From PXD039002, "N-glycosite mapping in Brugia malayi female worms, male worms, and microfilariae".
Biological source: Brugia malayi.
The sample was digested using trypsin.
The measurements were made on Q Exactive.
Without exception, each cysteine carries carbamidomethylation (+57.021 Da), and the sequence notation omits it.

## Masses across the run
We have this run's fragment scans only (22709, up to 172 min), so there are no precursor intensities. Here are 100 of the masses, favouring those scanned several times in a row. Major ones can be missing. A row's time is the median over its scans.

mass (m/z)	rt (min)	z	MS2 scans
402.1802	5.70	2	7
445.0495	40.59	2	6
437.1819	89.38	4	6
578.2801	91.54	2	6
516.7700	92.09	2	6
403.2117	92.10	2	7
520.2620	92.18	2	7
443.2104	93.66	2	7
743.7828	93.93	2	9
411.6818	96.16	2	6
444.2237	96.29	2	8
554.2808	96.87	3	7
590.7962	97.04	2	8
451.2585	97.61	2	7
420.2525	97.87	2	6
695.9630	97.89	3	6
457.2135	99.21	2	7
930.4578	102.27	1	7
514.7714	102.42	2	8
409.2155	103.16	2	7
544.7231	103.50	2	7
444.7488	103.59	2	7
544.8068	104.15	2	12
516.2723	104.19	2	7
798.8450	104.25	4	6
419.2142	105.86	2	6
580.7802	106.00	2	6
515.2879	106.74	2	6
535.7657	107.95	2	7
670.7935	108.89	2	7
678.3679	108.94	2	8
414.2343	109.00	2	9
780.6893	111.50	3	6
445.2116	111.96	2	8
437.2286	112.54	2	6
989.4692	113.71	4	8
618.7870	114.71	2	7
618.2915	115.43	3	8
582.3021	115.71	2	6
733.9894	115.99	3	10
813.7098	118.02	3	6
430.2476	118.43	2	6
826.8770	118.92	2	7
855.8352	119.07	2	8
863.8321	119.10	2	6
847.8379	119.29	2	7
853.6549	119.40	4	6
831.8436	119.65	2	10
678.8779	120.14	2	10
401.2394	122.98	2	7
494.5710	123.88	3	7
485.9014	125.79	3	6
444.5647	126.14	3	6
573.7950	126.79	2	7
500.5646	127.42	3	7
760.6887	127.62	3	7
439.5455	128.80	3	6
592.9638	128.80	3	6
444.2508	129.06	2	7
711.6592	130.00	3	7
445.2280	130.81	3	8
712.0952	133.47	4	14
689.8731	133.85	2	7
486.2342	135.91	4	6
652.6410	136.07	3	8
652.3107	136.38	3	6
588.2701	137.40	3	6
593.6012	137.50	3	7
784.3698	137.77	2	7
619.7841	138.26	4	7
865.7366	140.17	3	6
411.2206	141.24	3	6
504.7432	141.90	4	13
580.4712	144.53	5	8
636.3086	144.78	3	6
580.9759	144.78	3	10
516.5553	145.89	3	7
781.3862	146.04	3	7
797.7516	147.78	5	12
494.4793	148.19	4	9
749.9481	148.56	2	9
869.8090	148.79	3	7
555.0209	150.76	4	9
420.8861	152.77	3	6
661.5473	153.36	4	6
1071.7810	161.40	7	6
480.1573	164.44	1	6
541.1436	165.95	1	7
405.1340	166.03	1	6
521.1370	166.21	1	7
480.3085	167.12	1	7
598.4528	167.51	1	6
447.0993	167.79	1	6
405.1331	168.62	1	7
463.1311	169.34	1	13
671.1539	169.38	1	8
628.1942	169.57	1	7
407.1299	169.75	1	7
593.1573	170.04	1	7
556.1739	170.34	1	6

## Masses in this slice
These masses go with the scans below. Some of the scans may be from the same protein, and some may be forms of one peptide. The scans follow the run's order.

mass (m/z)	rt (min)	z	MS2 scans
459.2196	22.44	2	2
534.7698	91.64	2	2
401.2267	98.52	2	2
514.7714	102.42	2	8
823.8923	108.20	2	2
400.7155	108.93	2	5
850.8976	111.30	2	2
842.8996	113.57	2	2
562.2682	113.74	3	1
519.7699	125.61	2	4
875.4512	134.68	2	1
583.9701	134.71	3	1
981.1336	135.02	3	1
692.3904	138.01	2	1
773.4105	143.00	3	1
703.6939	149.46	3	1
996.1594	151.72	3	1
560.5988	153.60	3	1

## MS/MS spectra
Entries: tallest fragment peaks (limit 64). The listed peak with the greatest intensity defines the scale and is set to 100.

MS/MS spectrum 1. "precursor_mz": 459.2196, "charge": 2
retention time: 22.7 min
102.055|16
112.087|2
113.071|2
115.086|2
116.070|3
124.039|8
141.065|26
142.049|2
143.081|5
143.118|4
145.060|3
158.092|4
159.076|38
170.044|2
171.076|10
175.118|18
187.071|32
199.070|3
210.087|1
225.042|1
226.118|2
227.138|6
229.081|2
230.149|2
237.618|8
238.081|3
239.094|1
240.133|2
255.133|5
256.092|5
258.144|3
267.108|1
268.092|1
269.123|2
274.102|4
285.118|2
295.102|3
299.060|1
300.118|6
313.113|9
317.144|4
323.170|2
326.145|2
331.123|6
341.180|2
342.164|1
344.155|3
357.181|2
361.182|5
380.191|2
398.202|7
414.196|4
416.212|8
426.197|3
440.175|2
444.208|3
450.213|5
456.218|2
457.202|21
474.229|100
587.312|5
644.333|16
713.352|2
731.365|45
Peptide candidates: {"GESGIP[+15.9949]GER": 0.90}
From: BMA-EMB-9, isoform a (Bma-emb-9, A0A1I9G4A2)
Peak labels: 474.229 = y4, 731.365 = y7, 159.076 = a2, 187.071 = b2, 457.202 = y4-17, 175.118 = y1, 102.055 = imm(E), 644.333 = y6, 171.076 = int(P[+15.9949]G), 313.113 = b4-18, 237.618 = y4^2, 416.212 = a5, 300.118 = int(P[+15.9949]GE), 331.123 = b4, 227.138 = int(IP[+15.9949]), 361.182 = y3, 587.312 = y5, 450.213 = p-18^2, 256.092 = b3-18, 143.081 = int(P[+15.9949]G-28), 158.092 = y1-17, 274.102 = b3, 426.197 = b5-18, 145.060 = int(SG), 444.208 = b5, 258.144 = int(SGI), 344.155 = y3-17, 112.087 = imm(R-17), 341.180 = int(GIP[+15.9949]G), 240.133 = int(SGI-18), 357.181 = y7-18^2, 456.218 = y4-18, 713.352 = y7-18

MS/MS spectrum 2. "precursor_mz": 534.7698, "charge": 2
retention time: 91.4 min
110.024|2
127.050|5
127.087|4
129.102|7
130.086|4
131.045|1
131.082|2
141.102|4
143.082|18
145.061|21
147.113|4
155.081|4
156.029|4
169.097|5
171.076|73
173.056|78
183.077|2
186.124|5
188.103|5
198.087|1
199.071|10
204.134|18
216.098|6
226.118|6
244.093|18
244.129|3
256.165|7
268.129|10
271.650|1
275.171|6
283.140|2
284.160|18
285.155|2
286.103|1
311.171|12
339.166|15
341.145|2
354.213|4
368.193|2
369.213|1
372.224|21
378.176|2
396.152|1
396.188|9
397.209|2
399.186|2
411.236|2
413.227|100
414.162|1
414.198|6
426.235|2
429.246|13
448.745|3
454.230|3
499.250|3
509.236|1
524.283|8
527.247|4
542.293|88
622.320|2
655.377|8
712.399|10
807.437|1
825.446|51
Peptide candidates: {"DGAP[+15.9949]GLP[+15.9949]GPAGK": 0.75, "something else": 0.25}
From: BMA-EMB-9, isoform a (Bma-emb-9, A0A1I9G4A2), if the peptide is right
Peak labels: 413.227 = y9^2, 542.293 = y6, 173.056 = b2, 171.076 = int(P[+15.9949]G), 825.446 = y9, 372.224 = y4, 145.061 = a2, 143.082 = int(P[+15.9949]G-28), 244.093 = b3, 284.160 = int(P[+15.9949]GL), 204.134 = y2, 339.166 = int(P[+15.9949]GPA), 429.246 = y5, 712.399 = y8, 268.129 = int(P[+15.9949]GP), 396.188 = int(P[+15.9949]GPAG), 655.377 = y7, 129.102 = y1-18, 275.171 = y3, 216.098 = a3, 226.118 = int(GPA), 169.097 = int(PA), 186.124 = y2-18, 141.102 = int(PA-28), 527.247 = b6, 147.113 = y1, 130.086 = y1-17, 155.081 = int(GP), 127.087 = int(GP-28), 354.213 = y4-18, 454.230 = int(P[+15.9949]GLP[+15.9949]G), 448.745 = y10^2, 499.250 = a6, 283.140 = int(GPAG), 397.209 = int(P[+15.9949]GLP[+15.9949]), 414.162 = b5, 509.236 = b6-18, 271.650 = y6^2, 396.152 = b5-18

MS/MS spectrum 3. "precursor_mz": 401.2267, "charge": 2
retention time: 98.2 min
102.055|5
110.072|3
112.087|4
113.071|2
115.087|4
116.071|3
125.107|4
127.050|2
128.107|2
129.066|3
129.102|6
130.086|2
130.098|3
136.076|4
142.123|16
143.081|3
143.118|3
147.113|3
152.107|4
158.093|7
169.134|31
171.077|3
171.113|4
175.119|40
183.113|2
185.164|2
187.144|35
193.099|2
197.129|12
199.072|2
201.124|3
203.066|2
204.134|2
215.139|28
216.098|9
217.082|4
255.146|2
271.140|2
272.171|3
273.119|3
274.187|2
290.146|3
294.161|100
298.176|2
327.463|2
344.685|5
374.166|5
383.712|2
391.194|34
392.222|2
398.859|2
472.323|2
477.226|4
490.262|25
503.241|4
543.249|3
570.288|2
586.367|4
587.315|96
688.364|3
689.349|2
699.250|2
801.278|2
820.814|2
Peptide candidates: {"ITPVTDR": 0.99}
From: Proteasome subunit beta (Bma-pbs-1, A0A1P6BLH3)
Peak labels: 294.161 = y5^2, 587.315 = y5, 175.119 = y1, 187.144 = a2, 391.194 = y3, 215.139 = b2, 490.262 = y4, 197.129 = b2-18, 158.093 = y1-17, 344.685 = y6^2, 374.166 = y3-17, 217.082 = int(TD), 112.087 = imm(R-17), 290.146 = y2, 273.119 = y2-17, 688.364 = y6, 201.124 = int(VT), 392.222 = p-18^2, 298.176 = int(TPV), 183.113 = int(VT-18), 199.072 = int(TD-18), 570.288 = y5-17

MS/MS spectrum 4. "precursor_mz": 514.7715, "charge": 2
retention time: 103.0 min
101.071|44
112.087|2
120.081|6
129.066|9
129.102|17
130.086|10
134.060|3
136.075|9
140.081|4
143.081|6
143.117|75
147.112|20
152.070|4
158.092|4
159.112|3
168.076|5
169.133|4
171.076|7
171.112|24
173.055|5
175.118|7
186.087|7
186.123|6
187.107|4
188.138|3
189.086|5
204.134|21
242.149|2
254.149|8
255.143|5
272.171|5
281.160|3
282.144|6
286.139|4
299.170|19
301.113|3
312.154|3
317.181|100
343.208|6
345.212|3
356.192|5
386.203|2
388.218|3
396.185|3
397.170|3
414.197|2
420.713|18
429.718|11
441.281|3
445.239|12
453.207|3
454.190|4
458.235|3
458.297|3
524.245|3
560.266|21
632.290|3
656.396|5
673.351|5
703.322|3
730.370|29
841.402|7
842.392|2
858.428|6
Peptide candidates: {"GLQGIDGAP[+15.9949]GK": 0.90}
From: BMA-EMB-9, isoform a (Bma-emb-9, A0A1I9G4A2)
Peak labels: 317.181 = y3, 143.117 = a2, 101.071 = imm(Q), 730.370 = y8, 171.112 = b2, 204.134 = y2, 560.266 = y6, 147.112 = y1, 299.170 = b3, 420.713 = y9-18^2, 129.102 = y1-18, 445.239 = y5, 429.718 = y9^2, 130.086 = y1-17, 129.066 = int(GA), 171.076 = int(P[+15.9949]G), 186.087 = int(QG), 841.402 = y9-17, 143.081 = int(P[+15.9949]G-28), 858.428 = y9, 282.144 = b3-17, 186.123 = y2-18, 173.055 = int(DG), 356.192 = b4, 673.351 = y7, 187.107 = y2-17, 158.092 = int(QG-28), 286.139 = int(GID), 281.160 = b3-18, 388.218 = y4, 414.197 = int(QGID), 242.149 = int(LQ)

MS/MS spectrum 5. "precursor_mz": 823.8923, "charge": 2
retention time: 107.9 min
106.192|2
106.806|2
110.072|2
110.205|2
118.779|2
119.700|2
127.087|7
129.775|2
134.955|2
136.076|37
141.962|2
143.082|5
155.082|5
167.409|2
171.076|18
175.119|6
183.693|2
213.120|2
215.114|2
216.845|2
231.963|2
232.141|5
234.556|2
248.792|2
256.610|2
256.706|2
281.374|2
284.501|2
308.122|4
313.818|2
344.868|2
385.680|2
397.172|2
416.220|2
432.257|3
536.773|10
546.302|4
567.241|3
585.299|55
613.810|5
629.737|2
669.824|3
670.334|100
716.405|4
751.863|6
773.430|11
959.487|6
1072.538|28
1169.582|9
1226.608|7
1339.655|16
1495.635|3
Peptide candidates: {"SGYP[+15.9949]GPP[+15.9949]GEGGINSIGR": 0.90}
From: BMA-EMB-9, isoform a (Bma-emb-9, A0A1I9G4A2)
Peak labels: 670.334 = y14^2, 585.299 = y12^2, 136.076 = imm(Y), 1072.538 = y11, 171.076 = int(P[+15.9949]G), 1339.655 = y14, 773.430 = y8, 536.773 = y11^2, 1169.582 = y12, 127.087 = int(GP-28), 1226.608 = y13, 751.863 = y15^2, 959.487 = y10, 175.119 = y1, 143.082 = int(P[+15.9949]G-28), 613.810 = y13^2, 155.082 = int(GP), 232.141 = y2, 546.302 = y5, 308.122 = b3, 716.405 = y7, 432.257 = y4, 567.241 = int(P[+15.9949]GPP[+15.9949]GE), 397.172 = int(PP[+15.9949]GE), 215.114 = y2-17

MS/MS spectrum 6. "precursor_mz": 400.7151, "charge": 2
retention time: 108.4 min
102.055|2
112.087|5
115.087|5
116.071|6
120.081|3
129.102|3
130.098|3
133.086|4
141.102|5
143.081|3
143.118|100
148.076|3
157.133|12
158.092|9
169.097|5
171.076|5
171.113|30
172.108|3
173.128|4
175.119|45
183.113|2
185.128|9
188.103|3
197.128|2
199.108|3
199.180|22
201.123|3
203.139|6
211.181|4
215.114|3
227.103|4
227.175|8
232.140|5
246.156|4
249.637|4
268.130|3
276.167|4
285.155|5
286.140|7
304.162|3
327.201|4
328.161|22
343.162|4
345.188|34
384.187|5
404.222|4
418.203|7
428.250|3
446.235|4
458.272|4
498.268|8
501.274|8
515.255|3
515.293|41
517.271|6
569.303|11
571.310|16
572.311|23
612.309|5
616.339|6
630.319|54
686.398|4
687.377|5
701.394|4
Peptide candidates: {"GLDGLP[+15.9949]GR": 0.90}
From: BMA-EMB-9, isoform a (Bma-emb-9, A0A1I9G4A2)
Peak labels: 143.118 = a2, 630.319 = y6, 175.119 = y1, 515.293 = y5, 345.188 = y3, 171.113 = b2, 328.161 = y3-17, 158.092 = y1-17, 498.268 = y5-17, 286.140 = b3, 112.087 = imm(R-17), 171.076 = int(P[+15.9949]G), 232.140 = y2, 612.309 = y6-18, 249.637 = y5-17^2, 458.272 = y4, 343.162 = b4, 215.114 = y2-17, 143.081 = int(P[+15.9949]G-28), 268.130 = b3-18

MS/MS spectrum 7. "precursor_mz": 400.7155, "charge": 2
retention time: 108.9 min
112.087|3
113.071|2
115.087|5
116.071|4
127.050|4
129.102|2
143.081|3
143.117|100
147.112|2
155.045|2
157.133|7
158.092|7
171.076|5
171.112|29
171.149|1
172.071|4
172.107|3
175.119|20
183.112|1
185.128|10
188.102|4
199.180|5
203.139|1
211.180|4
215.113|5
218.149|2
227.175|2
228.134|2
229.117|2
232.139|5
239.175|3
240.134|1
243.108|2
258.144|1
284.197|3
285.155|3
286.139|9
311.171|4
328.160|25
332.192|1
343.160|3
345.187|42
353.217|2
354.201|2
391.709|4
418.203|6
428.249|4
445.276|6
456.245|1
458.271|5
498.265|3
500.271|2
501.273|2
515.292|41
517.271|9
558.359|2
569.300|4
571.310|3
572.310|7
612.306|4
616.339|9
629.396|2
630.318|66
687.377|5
The same precursor as scan 6. The peaks in common include that scan's b3, b4, y1, y2, y3, y4, y5 and y6.
Peptide candidates: {"GLDGLP[+15.9949]GR": 0.90}
From: BMA-EMB-9, isoform a (Bma-emb-9, A0A1I9G4A2)
Peak labels: 143.117 = a2, 630.318 = y6, 345.187 = y3, 515.292 = y5, 171.112 = b2, 328.160 = y3-17, 175.119 = y1, 286.139 = b3, 158.092 = y1-17, 232.139 = y2, 458.271 = y4, 171.076 = int(P[+15.9949]G), 215.113 = y2-17, 428.249 = a5, 612.306 = y6-18, 391.709 = p-18^2, 143.081 = int(P[+15.9949]G-28), 343.160 = b4, 112.087 = imm(R-17), 498.265 = y5-17, 229.117 = int(LD), 258.144 = a3, 456.245 = b5

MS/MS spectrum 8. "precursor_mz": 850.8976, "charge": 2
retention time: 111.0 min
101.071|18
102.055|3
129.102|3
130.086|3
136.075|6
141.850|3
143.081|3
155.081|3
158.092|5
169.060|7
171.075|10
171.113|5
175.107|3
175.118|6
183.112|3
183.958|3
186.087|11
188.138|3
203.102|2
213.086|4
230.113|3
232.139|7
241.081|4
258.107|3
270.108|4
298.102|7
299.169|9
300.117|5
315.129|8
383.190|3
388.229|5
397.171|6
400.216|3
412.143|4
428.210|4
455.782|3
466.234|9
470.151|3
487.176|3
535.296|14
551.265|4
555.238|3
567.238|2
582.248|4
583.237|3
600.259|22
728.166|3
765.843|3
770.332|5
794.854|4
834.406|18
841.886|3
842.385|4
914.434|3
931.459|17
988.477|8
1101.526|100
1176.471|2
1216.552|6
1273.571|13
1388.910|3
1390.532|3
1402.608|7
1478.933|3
Peptide candidates: {"IGQEGDP[+15.9949]GPP[+15.9949]GEFGVGR": 0.75, "something else": 0.25}
From: BMA-EMB-9, isoform a (Bma-emb-9, A0A1I9G4A2), if the peptide is right
Peak labels: 1101.526 = y11, 600.259 = b6, 101.071 = imm(Q), 834.406 = y8, 931.459 = y9, 535.296 = y5, 1273.571 = y13, 186.087 = int(GQ), 171.075 = int(P[+15.9949]G), 299.169 = b3, 466.234 = y9^2, 315.129 = int(GQE), 988.477 = y10, 232.139 = y2, 1402.608 = y14, 1216.552 = y12, 175.118 = y1, 397.171 = int(PP[+15.9949]GE), 158.092 = y1-17, 388.229 = y4, 171.113 = b2, 770.332 = b8, 300.117 = int(P[+15.9949]GE), 428.210 = b4, 551.265 = y11^2, 842.385 = p-17^2, 582.248 = b6-18, 230.113 = int(QE-28), 841.886 = p-18^2, 258.107 = int(QE), 583.237 = b6-17, 765.843 = y15^2, 914.434 = y9-17, 102.055 = imm(E), 400.216 = a4, 143.081 = int(P[+15.9949]G-28), 155.081 = int(GP), 567.238 = int(P[+15.9949]GPP[+15.9949]GE)

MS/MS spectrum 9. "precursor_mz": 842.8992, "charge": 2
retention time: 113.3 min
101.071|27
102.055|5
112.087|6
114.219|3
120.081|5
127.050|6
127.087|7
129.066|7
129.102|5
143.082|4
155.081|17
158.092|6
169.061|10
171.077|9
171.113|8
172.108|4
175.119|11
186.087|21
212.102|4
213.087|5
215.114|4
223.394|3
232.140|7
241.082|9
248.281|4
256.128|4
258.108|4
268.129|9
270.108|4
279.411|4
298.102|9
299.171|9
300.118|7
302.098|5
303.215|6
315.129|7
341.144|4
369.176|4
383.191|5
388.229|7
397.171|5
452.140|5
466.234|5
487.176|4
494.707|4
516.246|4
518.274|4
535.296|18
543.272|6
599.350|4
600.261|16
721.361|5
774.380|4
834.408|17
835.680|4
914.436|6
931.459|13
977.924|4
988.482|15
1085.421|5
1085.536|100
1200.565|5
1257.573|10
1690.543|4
Peptide candidates: {"IGQEGDPGPP[+15.9949]GEFGVGR": 0.75, "something else": 0.25}
From: BMA-EMB-9, isoform a (Bma-emb-9, A0A1I9G4A2), if the peptide is right
Peak labels: 1085.536 = y11, 101.071 = imm(Q), 186.087 = int(GQ), 535.296 = y5, 155.081 = int(PG), 834.408 = y8, 600.261 = b6, 988.482 = y10, 931.459 = y9, 175.119 = y1, 1257.573 = y13, 171.077 = int(P[+15.9949]G), 299.171 = b3, 268.129 = int(GPP[+15.9949]), 171.113 = b2, 127.087 = int(PG-28), 232.140 = y2, 315.129 = int(GQE), 388.229 = y4, 300.118 = int(P[+15.9949]GE), 158.092 = y1-17, 914.436 = y9-17, 543.272 = y11^2, 112.087 = imm(R-17), 721.361 = y7, 302.098 = int(EGD), 466.234 = y9^2, 213.087 = int(DP), 102.055 = imm(E), 120.081 = imm(F), 1200.565 = y12, 397.171 = int(PP[+15.9949]GE), 143.082 = int(P[+15.9949]G-28), 258.108 = int(QE), 518.274 = y5-17, 215.114 = y2-17, 270.108 = int(GDP)

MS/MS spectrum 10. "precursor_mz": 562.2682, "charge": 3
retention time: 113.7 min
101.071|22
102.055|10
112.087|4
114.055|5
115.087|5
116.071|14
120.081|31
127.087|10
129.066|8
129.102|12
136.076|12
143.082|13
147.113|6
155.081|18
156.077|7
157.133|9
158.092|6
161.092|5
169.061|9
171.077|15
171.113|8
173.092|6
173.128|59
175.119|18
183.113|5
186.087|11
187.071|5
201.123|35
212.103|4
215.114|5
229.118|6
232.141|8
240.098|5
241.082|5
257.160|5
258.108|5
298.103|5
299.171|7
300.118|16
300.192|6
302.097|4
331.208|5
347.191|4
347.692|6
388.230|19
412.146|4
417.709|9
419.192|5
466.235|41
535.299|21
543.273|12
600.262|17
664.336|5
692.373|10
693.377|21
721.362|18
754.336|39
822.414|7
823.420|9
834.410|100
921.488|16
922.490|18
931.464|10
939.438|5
Peptide candidates: {"IGQEGDPGPP[+15.9949]GEFGVGR": 0.90}
From: BMA-EMB-9, isoform a (Bma-emb-9, A0A1I9G4A2)
Peak labels: 834.410 = y8, 466.235 = y9^2, 754.336 = b8, 120.081 = imm(F), 101.071 = imm(Q), 535.299 = y5, 388.230 = y4, 175.119 = y1, 155.081 = int(PG), 721.362 = y7, 600.262 = b6, 300.118 = int(P[+15.9949]GE), 171.077 = int(P[+15.9949]G), 143.082 = int(P[+15.9949]G-28), 543.273 = y11^2, 186.087 = int(GQ), 102.055 = imm(E), 931.464 = y9, 127.087 = int(PG-28), 169.061 = int(EG-18), 417.709 = y8^2, 171.113 = b2, 232.141 = y2, 299.171 = b3, 158.092 = y1-17, 240.098 = int(QE-18), 258.108 = int(QE), 215.114 = y2-17, 664.336 = y6, 187.071 = int(EG), 331.208 = y3, 112.087 = imm(R-17), 302.097 = int(EGD)

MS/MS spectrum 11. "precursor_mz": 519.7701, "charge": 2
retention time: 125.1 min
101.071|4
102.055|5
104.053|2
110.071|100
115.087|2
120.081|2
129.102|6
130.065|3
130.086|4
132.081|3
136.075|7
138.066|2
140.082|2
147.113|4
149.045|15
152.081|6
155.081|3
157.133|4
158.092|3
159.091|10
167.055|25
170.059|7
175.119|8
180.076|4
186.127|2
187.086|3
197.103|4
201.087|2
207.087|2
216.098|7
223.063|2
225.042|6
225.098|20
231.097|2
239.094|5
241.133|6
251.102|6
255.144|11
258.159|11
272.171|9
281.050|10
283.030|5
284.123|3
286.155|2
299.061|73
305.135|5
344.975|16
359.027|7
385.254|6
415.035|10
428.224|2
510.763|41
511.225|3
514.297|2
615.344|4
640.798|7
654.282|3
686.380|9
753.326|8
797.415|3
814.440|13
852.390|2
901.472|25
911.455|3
Peptide candidates: {"HSQATEIPR": 0.99}
From: BMA-EMB-9, isoform a (Bma-emb-9, A0A1I9G4A2)
Peak labels: 110.071 = imm(H), 510.763 = p-18^2, 901.472 = y8, 225.098 = b2, 814.440 = y7, 255.144 = y2-17, 272.171 = y2, 686.380 = y6, 175.119 = y1, 216.098 = int(SQ), 385.254 = y3, 102.055 = imm(E), 197.103 = a2, 615.344 = y5, 101.071 = imm(Q), 158.092 = y1-17, 797.415 = y7-17, 654.282 = b6, 207.087 = b2-18, 514.297 = y4, 231.097 = int(TE)

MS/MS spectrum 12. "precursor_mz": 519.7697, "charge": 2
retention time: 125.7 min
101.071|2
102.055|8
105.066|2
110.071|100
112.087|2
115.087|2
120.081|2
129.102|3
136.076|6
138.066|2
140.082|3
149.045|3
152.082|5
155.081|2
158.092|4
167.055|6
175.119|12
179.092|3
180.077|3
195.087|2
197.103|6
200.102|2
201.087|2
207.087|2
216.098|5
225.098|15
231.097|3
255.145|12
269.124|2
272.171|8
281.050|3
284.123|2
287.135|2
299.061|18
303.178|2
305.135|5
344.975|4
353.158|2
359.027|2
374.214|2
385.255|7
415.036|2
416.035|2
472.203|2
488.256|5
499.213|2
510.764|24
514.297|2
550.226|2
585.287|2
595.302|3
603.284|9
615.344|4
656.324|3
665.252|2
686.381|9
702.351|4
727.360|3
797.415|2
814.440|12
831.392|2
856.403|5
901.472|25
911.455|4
The same precursor as scan 11. Shared peaks include that scan's y1, y2, y3, y4, y5, y6, y7 and y8.
Peptide candidates: {"HSQATEIPR": 0.99}
From: BMA-EMB-9, isoform a (Bma-emb-9, A0A1I9G4A2)
Peak labels: 110.071 = imm(H), 901.472 = y8, 510.764 = p-18^2, 225.098 = b2, 175.119 = y1, 814.440 = y7, 255.145 = y2-17, 686.381 = y6, 272.171 = y2, 102.055 = imm(E), 385.255 = y3, 197.103 = a2, 216.098 = int(SQ), 158.092 = y1-17, 615.344 = y5, 231.097 = int(TE), 112.087 = imm(R-17), 287.135 = int(SQA), 797.415 = y7-17, 353.158 = b3, 514.297 = y4, 207.087 = b2-18, 200.102 = int(QA), 101.071 = imm(Q), 269.124 = int(SQA-18)

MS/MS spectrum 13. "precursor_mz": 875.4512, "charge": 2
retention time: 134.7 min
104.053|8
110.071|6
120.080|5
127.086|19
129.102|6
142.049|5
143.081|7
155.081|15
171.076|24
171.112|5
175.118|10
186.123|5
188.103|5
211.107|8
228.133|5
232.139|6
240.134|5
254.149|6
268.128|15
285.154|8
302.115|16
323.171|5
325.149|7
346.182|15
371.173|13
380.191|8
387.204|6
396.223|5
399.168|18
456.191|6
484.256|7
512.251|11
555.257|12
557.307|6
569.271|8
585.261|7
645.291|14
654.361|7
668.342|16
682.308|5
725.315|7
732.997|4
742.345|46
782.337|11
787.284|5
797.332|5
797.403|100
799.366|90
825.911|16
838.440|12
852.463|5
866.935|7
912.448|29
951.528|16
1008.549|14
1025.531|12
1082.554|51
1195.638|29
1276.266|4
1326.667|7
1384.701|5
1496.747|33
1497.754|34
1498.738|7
Peptide candidates: {"VGPP[+15.9949]GMIGLIGPP[+15.9949]GENGR": 0.70, "something else": 0.30}
From: BMA-EMB-9, isoform a (Bma-emb-9, A0A1I9G4A2), if the peptide is right
Peak labels: 797.403 = y16^2, 799.366 = y8, 1082.554 = y11, 742.345 = y7, 1497.754 = y15 13C, 1496.747 = y15, 912.448 = y9, 1195.638 = y12, 171.076 = int(P[+15.9949]G), 127.086 = int(GP-28), 399.168 = int(PP[+15.9949]GM), 825.911 = y17^2, 951.528 = b10, 302.115 = int(P[+15.9949]GM), 668.342 = b7, 268.128 = int(GPP[+15.9949]), 346.182 = y3, 155.081 = int(GP), 645.291 = y6, 1008.549 = b11, 838.440 = b9, 555.257 = b6, 1025.531 = y10, 782.337 = y8-17, 512.251 = int(PP[+15.9949]GMI), 175.118 = y1, 569.271 = int(PP[+15.9949]GMIG), 211.107 = int(PP[+15.9949]), 104.053 = imm(M), 1326.667 = y13, 866.935 = p-17^2, 725.315 = y7-17, 325.149 = int(GPP[+15.9949]G), 143.081 = int(P[+15.9949]G-28), 232.139 = y2, 129.102 = a2, 254.149 = b3, 171.112 = int(IG)

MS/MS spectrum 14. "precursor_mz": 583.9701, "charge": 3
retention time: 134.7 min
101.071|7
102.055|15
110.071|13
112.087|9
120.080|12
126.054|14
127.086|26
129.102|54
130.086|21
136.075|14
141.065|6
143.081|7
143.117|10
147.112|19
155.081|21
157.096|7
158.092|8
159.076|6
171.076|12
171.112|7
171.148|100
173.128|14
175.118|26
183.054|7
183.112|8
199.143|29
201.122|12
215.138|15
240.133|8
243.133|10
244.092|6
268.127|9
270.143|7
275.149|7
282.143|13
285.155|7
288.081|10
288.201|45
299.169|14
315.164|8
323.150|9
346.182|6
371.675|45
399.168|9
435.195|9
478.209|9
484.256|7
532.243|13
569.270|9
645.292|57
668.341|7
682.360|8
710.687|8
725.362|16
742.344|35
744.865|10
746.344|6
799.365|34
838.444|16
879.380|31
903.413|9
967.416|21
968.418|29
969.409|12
Peptide candidates: {"VGPP[+15.9949]GMIGLIGPP[+15.9949]GENGR": 0.55, "VGP[+15.9949]PGMIGLIGPP[+15.9949]GENGR": 0.15, "VGPPGM[+15.9949]IGLIGPP[+15.9949]GENGR": 0.05, "something else": 0.25}
Localization is not certain.
From: BMA-EMB-9, isoform a (Bma-emb-9, A0A1I9G4A2), if the peptide is right
Peak labels for the leading candidate: 645.292 = y6, 129.102 = a2, 371.675 = y7^2, 742.344 = y7, 799.365 = y8, 175.118 = y1, 725.362 = b8, 838.444 = b9, 102.055 = imm(E), 532.243 = y5, 268.127 = int(GPP[+15.9949]), 323.150 = y6^2, 399.168 = int(PP[+15.9949]GM), 569.270 = int(PP[+15.9949]GMIG), 112.087 = imm(R-17), 158.092 = y1-17, 157.096 = b2, 668.341 = b7, 346.182 = y3

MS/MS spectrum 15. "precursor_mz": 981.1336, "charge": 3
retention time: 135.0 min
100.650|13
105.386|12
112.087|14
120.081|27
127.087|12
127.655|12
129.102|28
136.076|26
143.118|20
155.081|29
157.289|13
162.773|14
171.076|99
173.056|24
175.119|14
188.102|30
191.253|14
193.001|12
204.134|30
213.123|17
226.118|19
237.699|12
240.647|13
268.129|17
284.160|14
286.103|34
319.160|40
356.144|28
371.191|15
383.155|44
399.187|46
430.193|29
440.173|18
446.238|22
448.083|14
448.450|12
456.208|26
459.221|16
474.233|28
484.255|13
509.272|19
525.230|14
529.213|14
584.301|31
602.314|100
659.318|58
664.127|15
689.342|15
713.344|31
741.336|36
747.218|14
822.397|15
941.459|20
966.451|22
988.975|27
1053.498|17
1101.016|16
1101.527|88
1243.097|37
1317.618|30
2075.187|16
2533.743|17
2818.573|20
Peptide candidates: {"GDDGLP[+15.9949]GLPGAP[+15.9949]GFGVQGPP[+15.9949]GDIGYP[+15.9949]GIDGK": 0.35, "something else": 0.65}
From: BMA-EMB-9, isoform a (Bma-emb-9, A0A1I9G4A2), if the peptide is right
Peak labels: 602.314 = y6, 659.318 = y13^2, 399.187 = int(DGLP[+15.9949]), 383.155 = int(PP[+15.9949]GD), 319.160 = y3, 741.336 = b8, 286.103 = int(P[+15.9949]GD), 584.301 = y6-18, 713.344 = a8, 204.134 = y2, 1317.618 = y13, 129.102 = y1-18, 474.233 = int(P[+15.9949]GFGV), 120.081 = imm(F), 456.208 = int(P[+15.9949]GDIG), 136.076 = imm(Y), 173.056 = b2, 966.451 = b11, 509.272 = int(P[+15.9949]GLPGA), 226.118 = int(PGA), 440.173 = b5-18, 268.129 = int(GPP[+15.9949]), 1101.016 = y23^2, 822.397 = y8, 284.160 = int(GLP[+15.9949])

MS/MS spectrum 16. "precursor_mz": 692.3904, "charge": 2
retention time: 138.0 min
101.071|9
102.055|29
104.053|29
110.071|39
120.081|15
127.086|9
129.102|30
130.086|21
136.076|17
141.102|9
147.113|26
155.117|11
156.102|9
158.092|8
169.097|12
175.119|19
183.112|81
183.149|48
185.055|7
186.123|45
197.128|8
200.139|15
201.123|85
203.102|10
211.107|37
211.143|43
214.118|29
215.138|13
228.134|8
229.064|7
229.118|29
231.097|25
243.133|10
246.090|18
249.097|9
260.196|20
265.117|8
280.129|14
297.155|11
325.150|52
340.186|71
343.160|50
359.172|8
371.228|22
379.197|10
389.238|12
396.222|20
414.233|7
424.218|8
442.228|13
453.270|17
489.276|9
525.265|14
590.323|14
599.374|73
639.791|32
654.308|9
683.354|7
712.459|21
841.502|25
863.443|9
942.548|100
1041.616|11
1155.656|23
Peptide candidates: {"EVNVTEIPIEIK": 0.99}
From: Bm10401 (Bm10401, A0A1I9GD44)
Peak labels: 942.548 = y8, 201.123 = a2, 599.374 = y5, 340.186 = int(EIP), 325.150 = b3-18, 343.160 = b3, 183.149 = int(IP-28), 186.123 = int(VN-28), 211.143 = int(IP), 211.107 = b2-18, 129.102 = y1-18, 214.118 = int(VN), 102.055 = a1, 229.118 = b2, 147.113 = y1, 231.097 = int(TE), 841.502 = y7, 1155.656 = y10, 371.228 = y3-18, 130.086 = y1-17, 712.459 = y6, 260.196 = y2, 453.270 = int(EIPI), 525.265 = b5-18, 442.228 = b4, 215.138 = int(EI-28), 389.238 = y3, 1041.616 = y9, 243.133 = int(EI), 203.102 = int(TE-28), 654.308 = b6-18, 424.218 = b4-18, 414.233 = a4

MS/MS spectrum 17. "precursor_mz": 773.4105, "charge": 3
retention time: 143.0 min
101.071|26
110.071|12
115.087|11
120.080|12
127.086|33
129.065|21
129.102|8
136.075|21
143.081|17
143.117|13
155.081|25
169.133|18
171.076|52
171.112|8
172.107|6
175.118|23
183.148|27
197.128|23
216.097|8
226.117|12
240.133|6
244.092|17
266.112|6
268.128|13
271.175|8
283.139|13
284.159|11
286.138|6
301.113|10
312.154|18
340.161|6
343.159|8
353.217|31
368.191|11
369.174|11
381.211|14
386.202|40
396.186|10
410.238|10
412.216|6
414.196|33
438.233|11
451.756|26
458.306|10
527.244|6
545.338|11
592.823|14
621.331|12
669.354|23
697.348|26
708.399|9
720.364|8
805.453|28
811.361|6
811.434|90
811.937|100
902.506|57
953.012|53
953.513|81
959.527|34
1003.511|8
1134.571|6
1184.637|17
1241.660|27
Peptide candidates: {"GADGLP[+15.9949]GLP[+15.9949]GPIGPQGPPYSGLIR": 0.70, "something else": 0.30}
From: BMA-EMB-9, isoform a (Bma-emb-9, A0A1I9G4A2), if the peptide is right
Peak labels: 811.937 = y16^2 13C, 811.434 = y16^2, 953.513 = y19^2 13C, 902.506 = y8, 953.012 = y19^2, 171.076 = int(P[+15.9949]G), 386.202 = a5, 959.527 = y9, 414.196 = b5, 127.086 = int(GP-28), 805.453 = y7, 1241.660 = y12, 451.756 = y8^2, 697.348 = b8, 101.071 = a2, 155.081 = int(GP), 175.118 = y1, 669.354 = a8, 136.075 = imm(Y), 129.065 = b2, 143.081 = int(P[+15.9949]G-28), 244.092 = b3, 1184.637 = y11, 592.823 = y11^2, 381.211 = int(LP[+15.9949]GP), 268.128 = int(P[+15.9949]GP), 143.117 = int(GL-28), 283.139 = int(GPQ), 621.331 = y12^2, 226.117 = int(PQ), 545.338 = y5, 438.233 = int(P[+15.9949]GPIG), 284.159 = int(GLP[+15.9949]), 301.113 = b4, 458.306 = y4, 396.186 = b5-18, 708.399 = y6, 271.175 = y2-17, 171.112 = int(GL), 216.097 = a3, 1134.571 = b13, 286.138 = int(DGL), 527.244 = b6, 340.161 = int(GPQG)

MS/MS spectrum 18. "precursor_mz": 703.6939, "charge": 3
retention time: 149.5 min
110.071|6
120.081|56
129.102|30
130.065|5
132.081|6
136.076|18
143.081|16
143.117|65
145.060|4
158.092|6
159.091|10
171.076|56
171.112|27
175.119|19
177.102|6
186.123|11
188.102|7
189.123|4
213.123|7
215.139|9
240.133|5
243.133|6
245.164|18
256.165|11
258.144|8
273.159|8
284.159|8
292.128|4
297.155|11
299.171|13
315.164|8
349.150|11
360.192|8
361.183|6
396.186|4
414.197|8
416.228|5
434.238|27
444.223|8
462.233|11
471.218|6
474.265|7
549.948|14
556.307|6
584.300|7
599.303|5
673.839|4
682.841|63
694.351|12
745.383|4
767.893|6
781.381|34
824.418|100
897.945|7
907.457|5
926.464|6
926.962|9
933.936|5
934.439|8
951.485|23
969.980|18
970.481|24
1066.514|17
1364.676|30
Peptide candidates: {"GLSGFP[+15.9949]GIP[+15.9949]GKDGISGYLGER": 0.75, "something else": 0.25}
From: BMA-EMB-9, isoform a (Bma-emb-9, A0A1I9G4A2), if the peptide is right
Peak labels: 824.418 = y16^2, 143.117 = a2, 682.841 = y13^2, 171.076 = int(P[+15.9949]G), 120.081 = imm(F), 781.381 = y7, 1364.676 = y13, 434.238 = a5, 171.112 = b2, 970.481 = y19^2 13C, 951.485 = y9, 175.119 = y1, 969.980 = y19^2, 136.076 = imm(Y), 1066.514 = y10, 143.081 = int(P[+15.9949]G-28), 299.171 = int(P[+15.9949]GK), 694.351 = y6, 186.123 = int(GK), 462.233 = b5, 297.155 = b4-18, 926.962 = y18^2 13C, 315.164 = b4, 414.197 = int(P[+15.9949]GKD), 444.223 = b5-18, 284.159 = int(P[+15.9949]GI), 258.144 = b3, 897.945 = y17^2, 474.265 = y4, 584.300 = int(P[+15.9949]GKDGI), 767.893 = y15^2, 471.218 = int(P[+15.9949]GKDG), 926.464 = y18^2, 361.183 = y3, 158.092 = y1-17, 240.133 = b3-18, 145.060 = int(SG), 292.128 = int(SGF), 745.383 = b8, 673.839 = y13-18^2

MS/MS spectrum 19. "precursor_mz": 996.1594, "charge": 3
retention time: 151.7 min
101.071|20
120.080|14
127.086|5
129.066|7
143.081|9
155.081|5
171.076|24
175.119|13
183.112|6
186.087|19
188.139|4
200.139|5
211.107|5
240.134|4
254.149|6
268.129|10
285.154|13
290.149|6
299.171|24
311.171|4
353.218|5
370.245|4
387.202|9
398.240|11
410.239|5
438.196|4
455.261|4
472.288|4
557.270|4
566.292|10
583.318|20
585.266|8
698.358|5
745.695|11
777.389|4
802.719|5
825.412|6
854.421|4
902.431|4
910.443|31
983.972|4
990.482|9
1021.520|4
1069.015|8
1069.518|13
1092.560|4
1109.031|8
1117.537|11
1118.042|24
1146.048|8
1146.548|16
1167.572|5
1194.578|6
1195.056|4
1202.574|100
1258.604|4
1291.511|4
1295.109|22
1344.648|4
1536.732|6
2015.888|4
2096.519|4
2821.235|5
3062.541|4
Peptide candidates: {"IGQVGQP[+15.9949]GPP[+15.9949]GFP[+15.9949]GPP[+15.9949]GSWAPSRGFTFAR": 0.35, "something else": 0.65}
From: BMA-EMB-9, isoform a (Bma-emb-9, A0A1I9G4A2), if the peptide is right
Peak labels: 1202.574 = y23^2, 910.443 = y17^2, 1118.042 = y21^2 13C, 171.076 = int(P[+15.9949]G), 299.171 = b3, 1295.109 = y25^2, 101.071 = imm(Q), 583.318 = b6, 186.087 = int(GQ), 1146.548 = y22^2 13C, 120.080 = imm(F), 285.154 = int(GQV), 1069.518 = y20^2 13C, 175.119 = y1, 1117.537 = y21^2, 398.240 = b4, 566.292 = b6-17, 268.129 = int(P[+15.9949]GP), 990.482 = p-17^3, 143.081 = int(P[+15.9949]G-28), 1109.031 = y21-17^2, 1069.015 = y20^2, 1146.048 = y22^2, 585.266 = int(P[+15.9949]GPP[+15.9949]GF), 825.412 = y15^2, 183.112 = int(PP[+15.9949]-28), 211.107 = int(PP[+15.9949]), 127.086 = int(GP-28), 155.081 = int(GP), 698.358 = y6, 1167.572 = b12, 1344.648 = y26^2, 1092.560 = y10-17, 438.196 = int(P[+15.9949]GPP[+15.9949]G), 370.245 = a4, 1021.520 = y9-17, 983.972 = y18^2, 455.261 = b5

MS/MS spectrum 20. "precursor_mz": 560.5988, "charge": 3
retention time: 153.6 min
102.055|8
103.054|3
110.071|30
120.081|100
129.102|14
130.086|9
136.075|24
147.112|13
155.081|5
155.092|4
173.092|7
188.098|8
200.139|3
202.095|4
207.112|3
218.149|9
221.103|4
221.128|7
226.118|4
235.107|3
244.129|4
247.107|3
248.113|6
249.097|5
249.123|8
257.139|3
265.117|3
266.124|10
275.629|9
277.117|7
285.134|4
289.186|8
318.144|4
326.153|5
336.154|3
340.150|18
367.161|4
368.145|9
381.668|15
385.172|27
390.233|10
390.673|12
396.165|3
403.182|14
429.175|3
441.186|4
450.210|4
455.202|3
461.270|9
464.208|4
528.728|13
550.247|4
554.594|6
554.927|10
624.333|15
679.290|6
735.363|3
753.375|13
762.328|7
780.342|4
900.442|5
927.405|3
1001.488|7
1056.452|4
Peptide candidates: {"HQHFETFEYATAAK": 0.99}
From: phenylalanine--tRNA ligase (Bm13984, A0A1P6BGA4)
Peak labels: 120.081 = imm(F), 110.071 = imm(H), 385.172 = b3-18, 136.075 = imm(Y), 340.150 = b5^2, 381.668 = b6-18^2, 624.333 = y6, 129.102 = y1-18, 403.182 = b3, 147.112 = y1, 528.728 = b8^2, 753.375 = y7, 390.673 = b6^2, 266.124 = b2, 554.927 = p-18^3 13C, 390.233 = y4, 130.086 = y1-17, 218.149 = y2, 461.270 = y5, 275.629 = b4^2, 102.055 = imm(E), 289.186 = y3, 249.123 = int(TF), 173.092 = int(AT), 221.128 = int(TF-28), 762.328 = b6-18, 277.117 = int(FE), 1001.488 = y9, 554.594 = p-18^3, 679.290 = b5, 248.113 = b2-18, 249.097 = b2-17, 900.442 = y8, 155.081 = int(AT-18), 550.247 = b4, 780.342 = b6, 464.208 = b7^2, 1056.452 = b8, 285.134 = int(HF), 202.095 = b3^2, 244.129 = int(ATA), 226.118 = int(ATA-18), 318.144 = int(YAT-18), 735.363 = y7-18, 207.112 = int(YA-28), 927.405 = b7, 455.202 = b7-18^2, 235.107 = int(YA), 336.154 = int(YAT), 257.139 = int(HF-28), 200.139 = y2-18

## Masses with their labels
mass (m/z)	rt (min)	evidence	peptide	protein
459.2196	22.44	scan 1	GESGIP[+15.9949]GER	Bma-emb-9
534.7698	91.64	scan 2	DGAP[+15.9949]GLP[+15.9949]GPAGK (uncertain)	Bma-emb-9, if the peptide is right
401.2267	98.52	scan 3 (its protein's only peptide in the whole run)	ITPVTDR	Bma-pbs-1 (rests on one peptide)
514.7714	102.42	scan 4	GLQGIDGAP[+15.9949]GK	Bma-emb-9
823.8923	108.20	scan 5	SGYP[+15.9949]GPP[+15.9949]GEGGINSIGR	Bma-emb-9
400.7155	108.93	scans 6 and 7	GLDGLP[+15.9949]GR	Bma-emb-9
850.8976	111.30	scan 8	IGQEGDP[+15.9949]GPP[+15.9949]GEFGVGR (uncertain)	Bma-emb-9, if the peptide is right
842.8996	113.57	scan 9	IGQEGDPGPP[+15.9949]GEFGVGR (uncertain)	Bma-emb-9, if the peptide is right
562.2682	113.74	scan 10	IGQEGDPGPP[+15.9949]GEFGVGR	Bma-emb-9
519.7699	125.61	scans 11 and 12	HSQATEIPR	Bma-emb-9
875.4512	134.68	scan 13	VGPP[+15.9949]GMIGLIGPP[+15.9949]GENGR (uncertain)	Bma-emb-9, if the peptide is right
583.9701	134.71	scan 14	VGPP[+15.9949]GMIGLIGPP[+15.9949]GENGR (uncertain)	Bma-emb-9, if the peptide is right
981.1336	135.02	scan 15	GDDGLP[+15.9949]GLPGAP[+15.9949]GFGVQGPP[+15.9949]GDIGYP[+15.9949]GIDGK (only a guess)	Bma-emb-9, if the peptide is right
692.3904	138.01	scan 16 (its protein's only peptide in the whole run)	EVNVTEIPIEIK	Bm10401 (A0A1I9GD44) (rests on one peptide)
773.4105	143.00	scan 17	GADGLP[+15.9949]GLP[+15.9949]GPIGPQGPPYSGLIR (uncertain)	Bma-emb-9, if the peptide is right
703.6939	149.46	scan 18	GLSGFP[+15.9949]GIP[+15.9949]GKDGISGYLGER (uncertain)	Bma-emb-9, if the peptide is right
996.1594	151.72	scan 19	IGQVGQP[+15.9949]GPP[+15.9949]GFP[+15.9949]GPP[+15.9949]GSWAPSRGFTFAR (only a guess)	Bma-emb-9, if the peptide is right
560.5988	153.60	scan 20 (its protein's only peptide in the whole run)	HQHFETFEYATAAK	phenylalanine--tRNA ligase (A0A1P6BGA4) (rests on one peptide)

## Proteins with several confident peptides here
- Scans 1, 4, 5, 6, 7, 10, 11 and 12: 6 peptides of BMA-EMB-9, isoform a (Bma-emb-9, A0A1I9G4A2). These scans cover residues 153-169, 350-366, 373-383, 629-637, 757-764 and 1543-1551 of its 1761 residues. Scans 2, 8, 9, 13, 14, 15, 17, 18 and 19 may belong here too.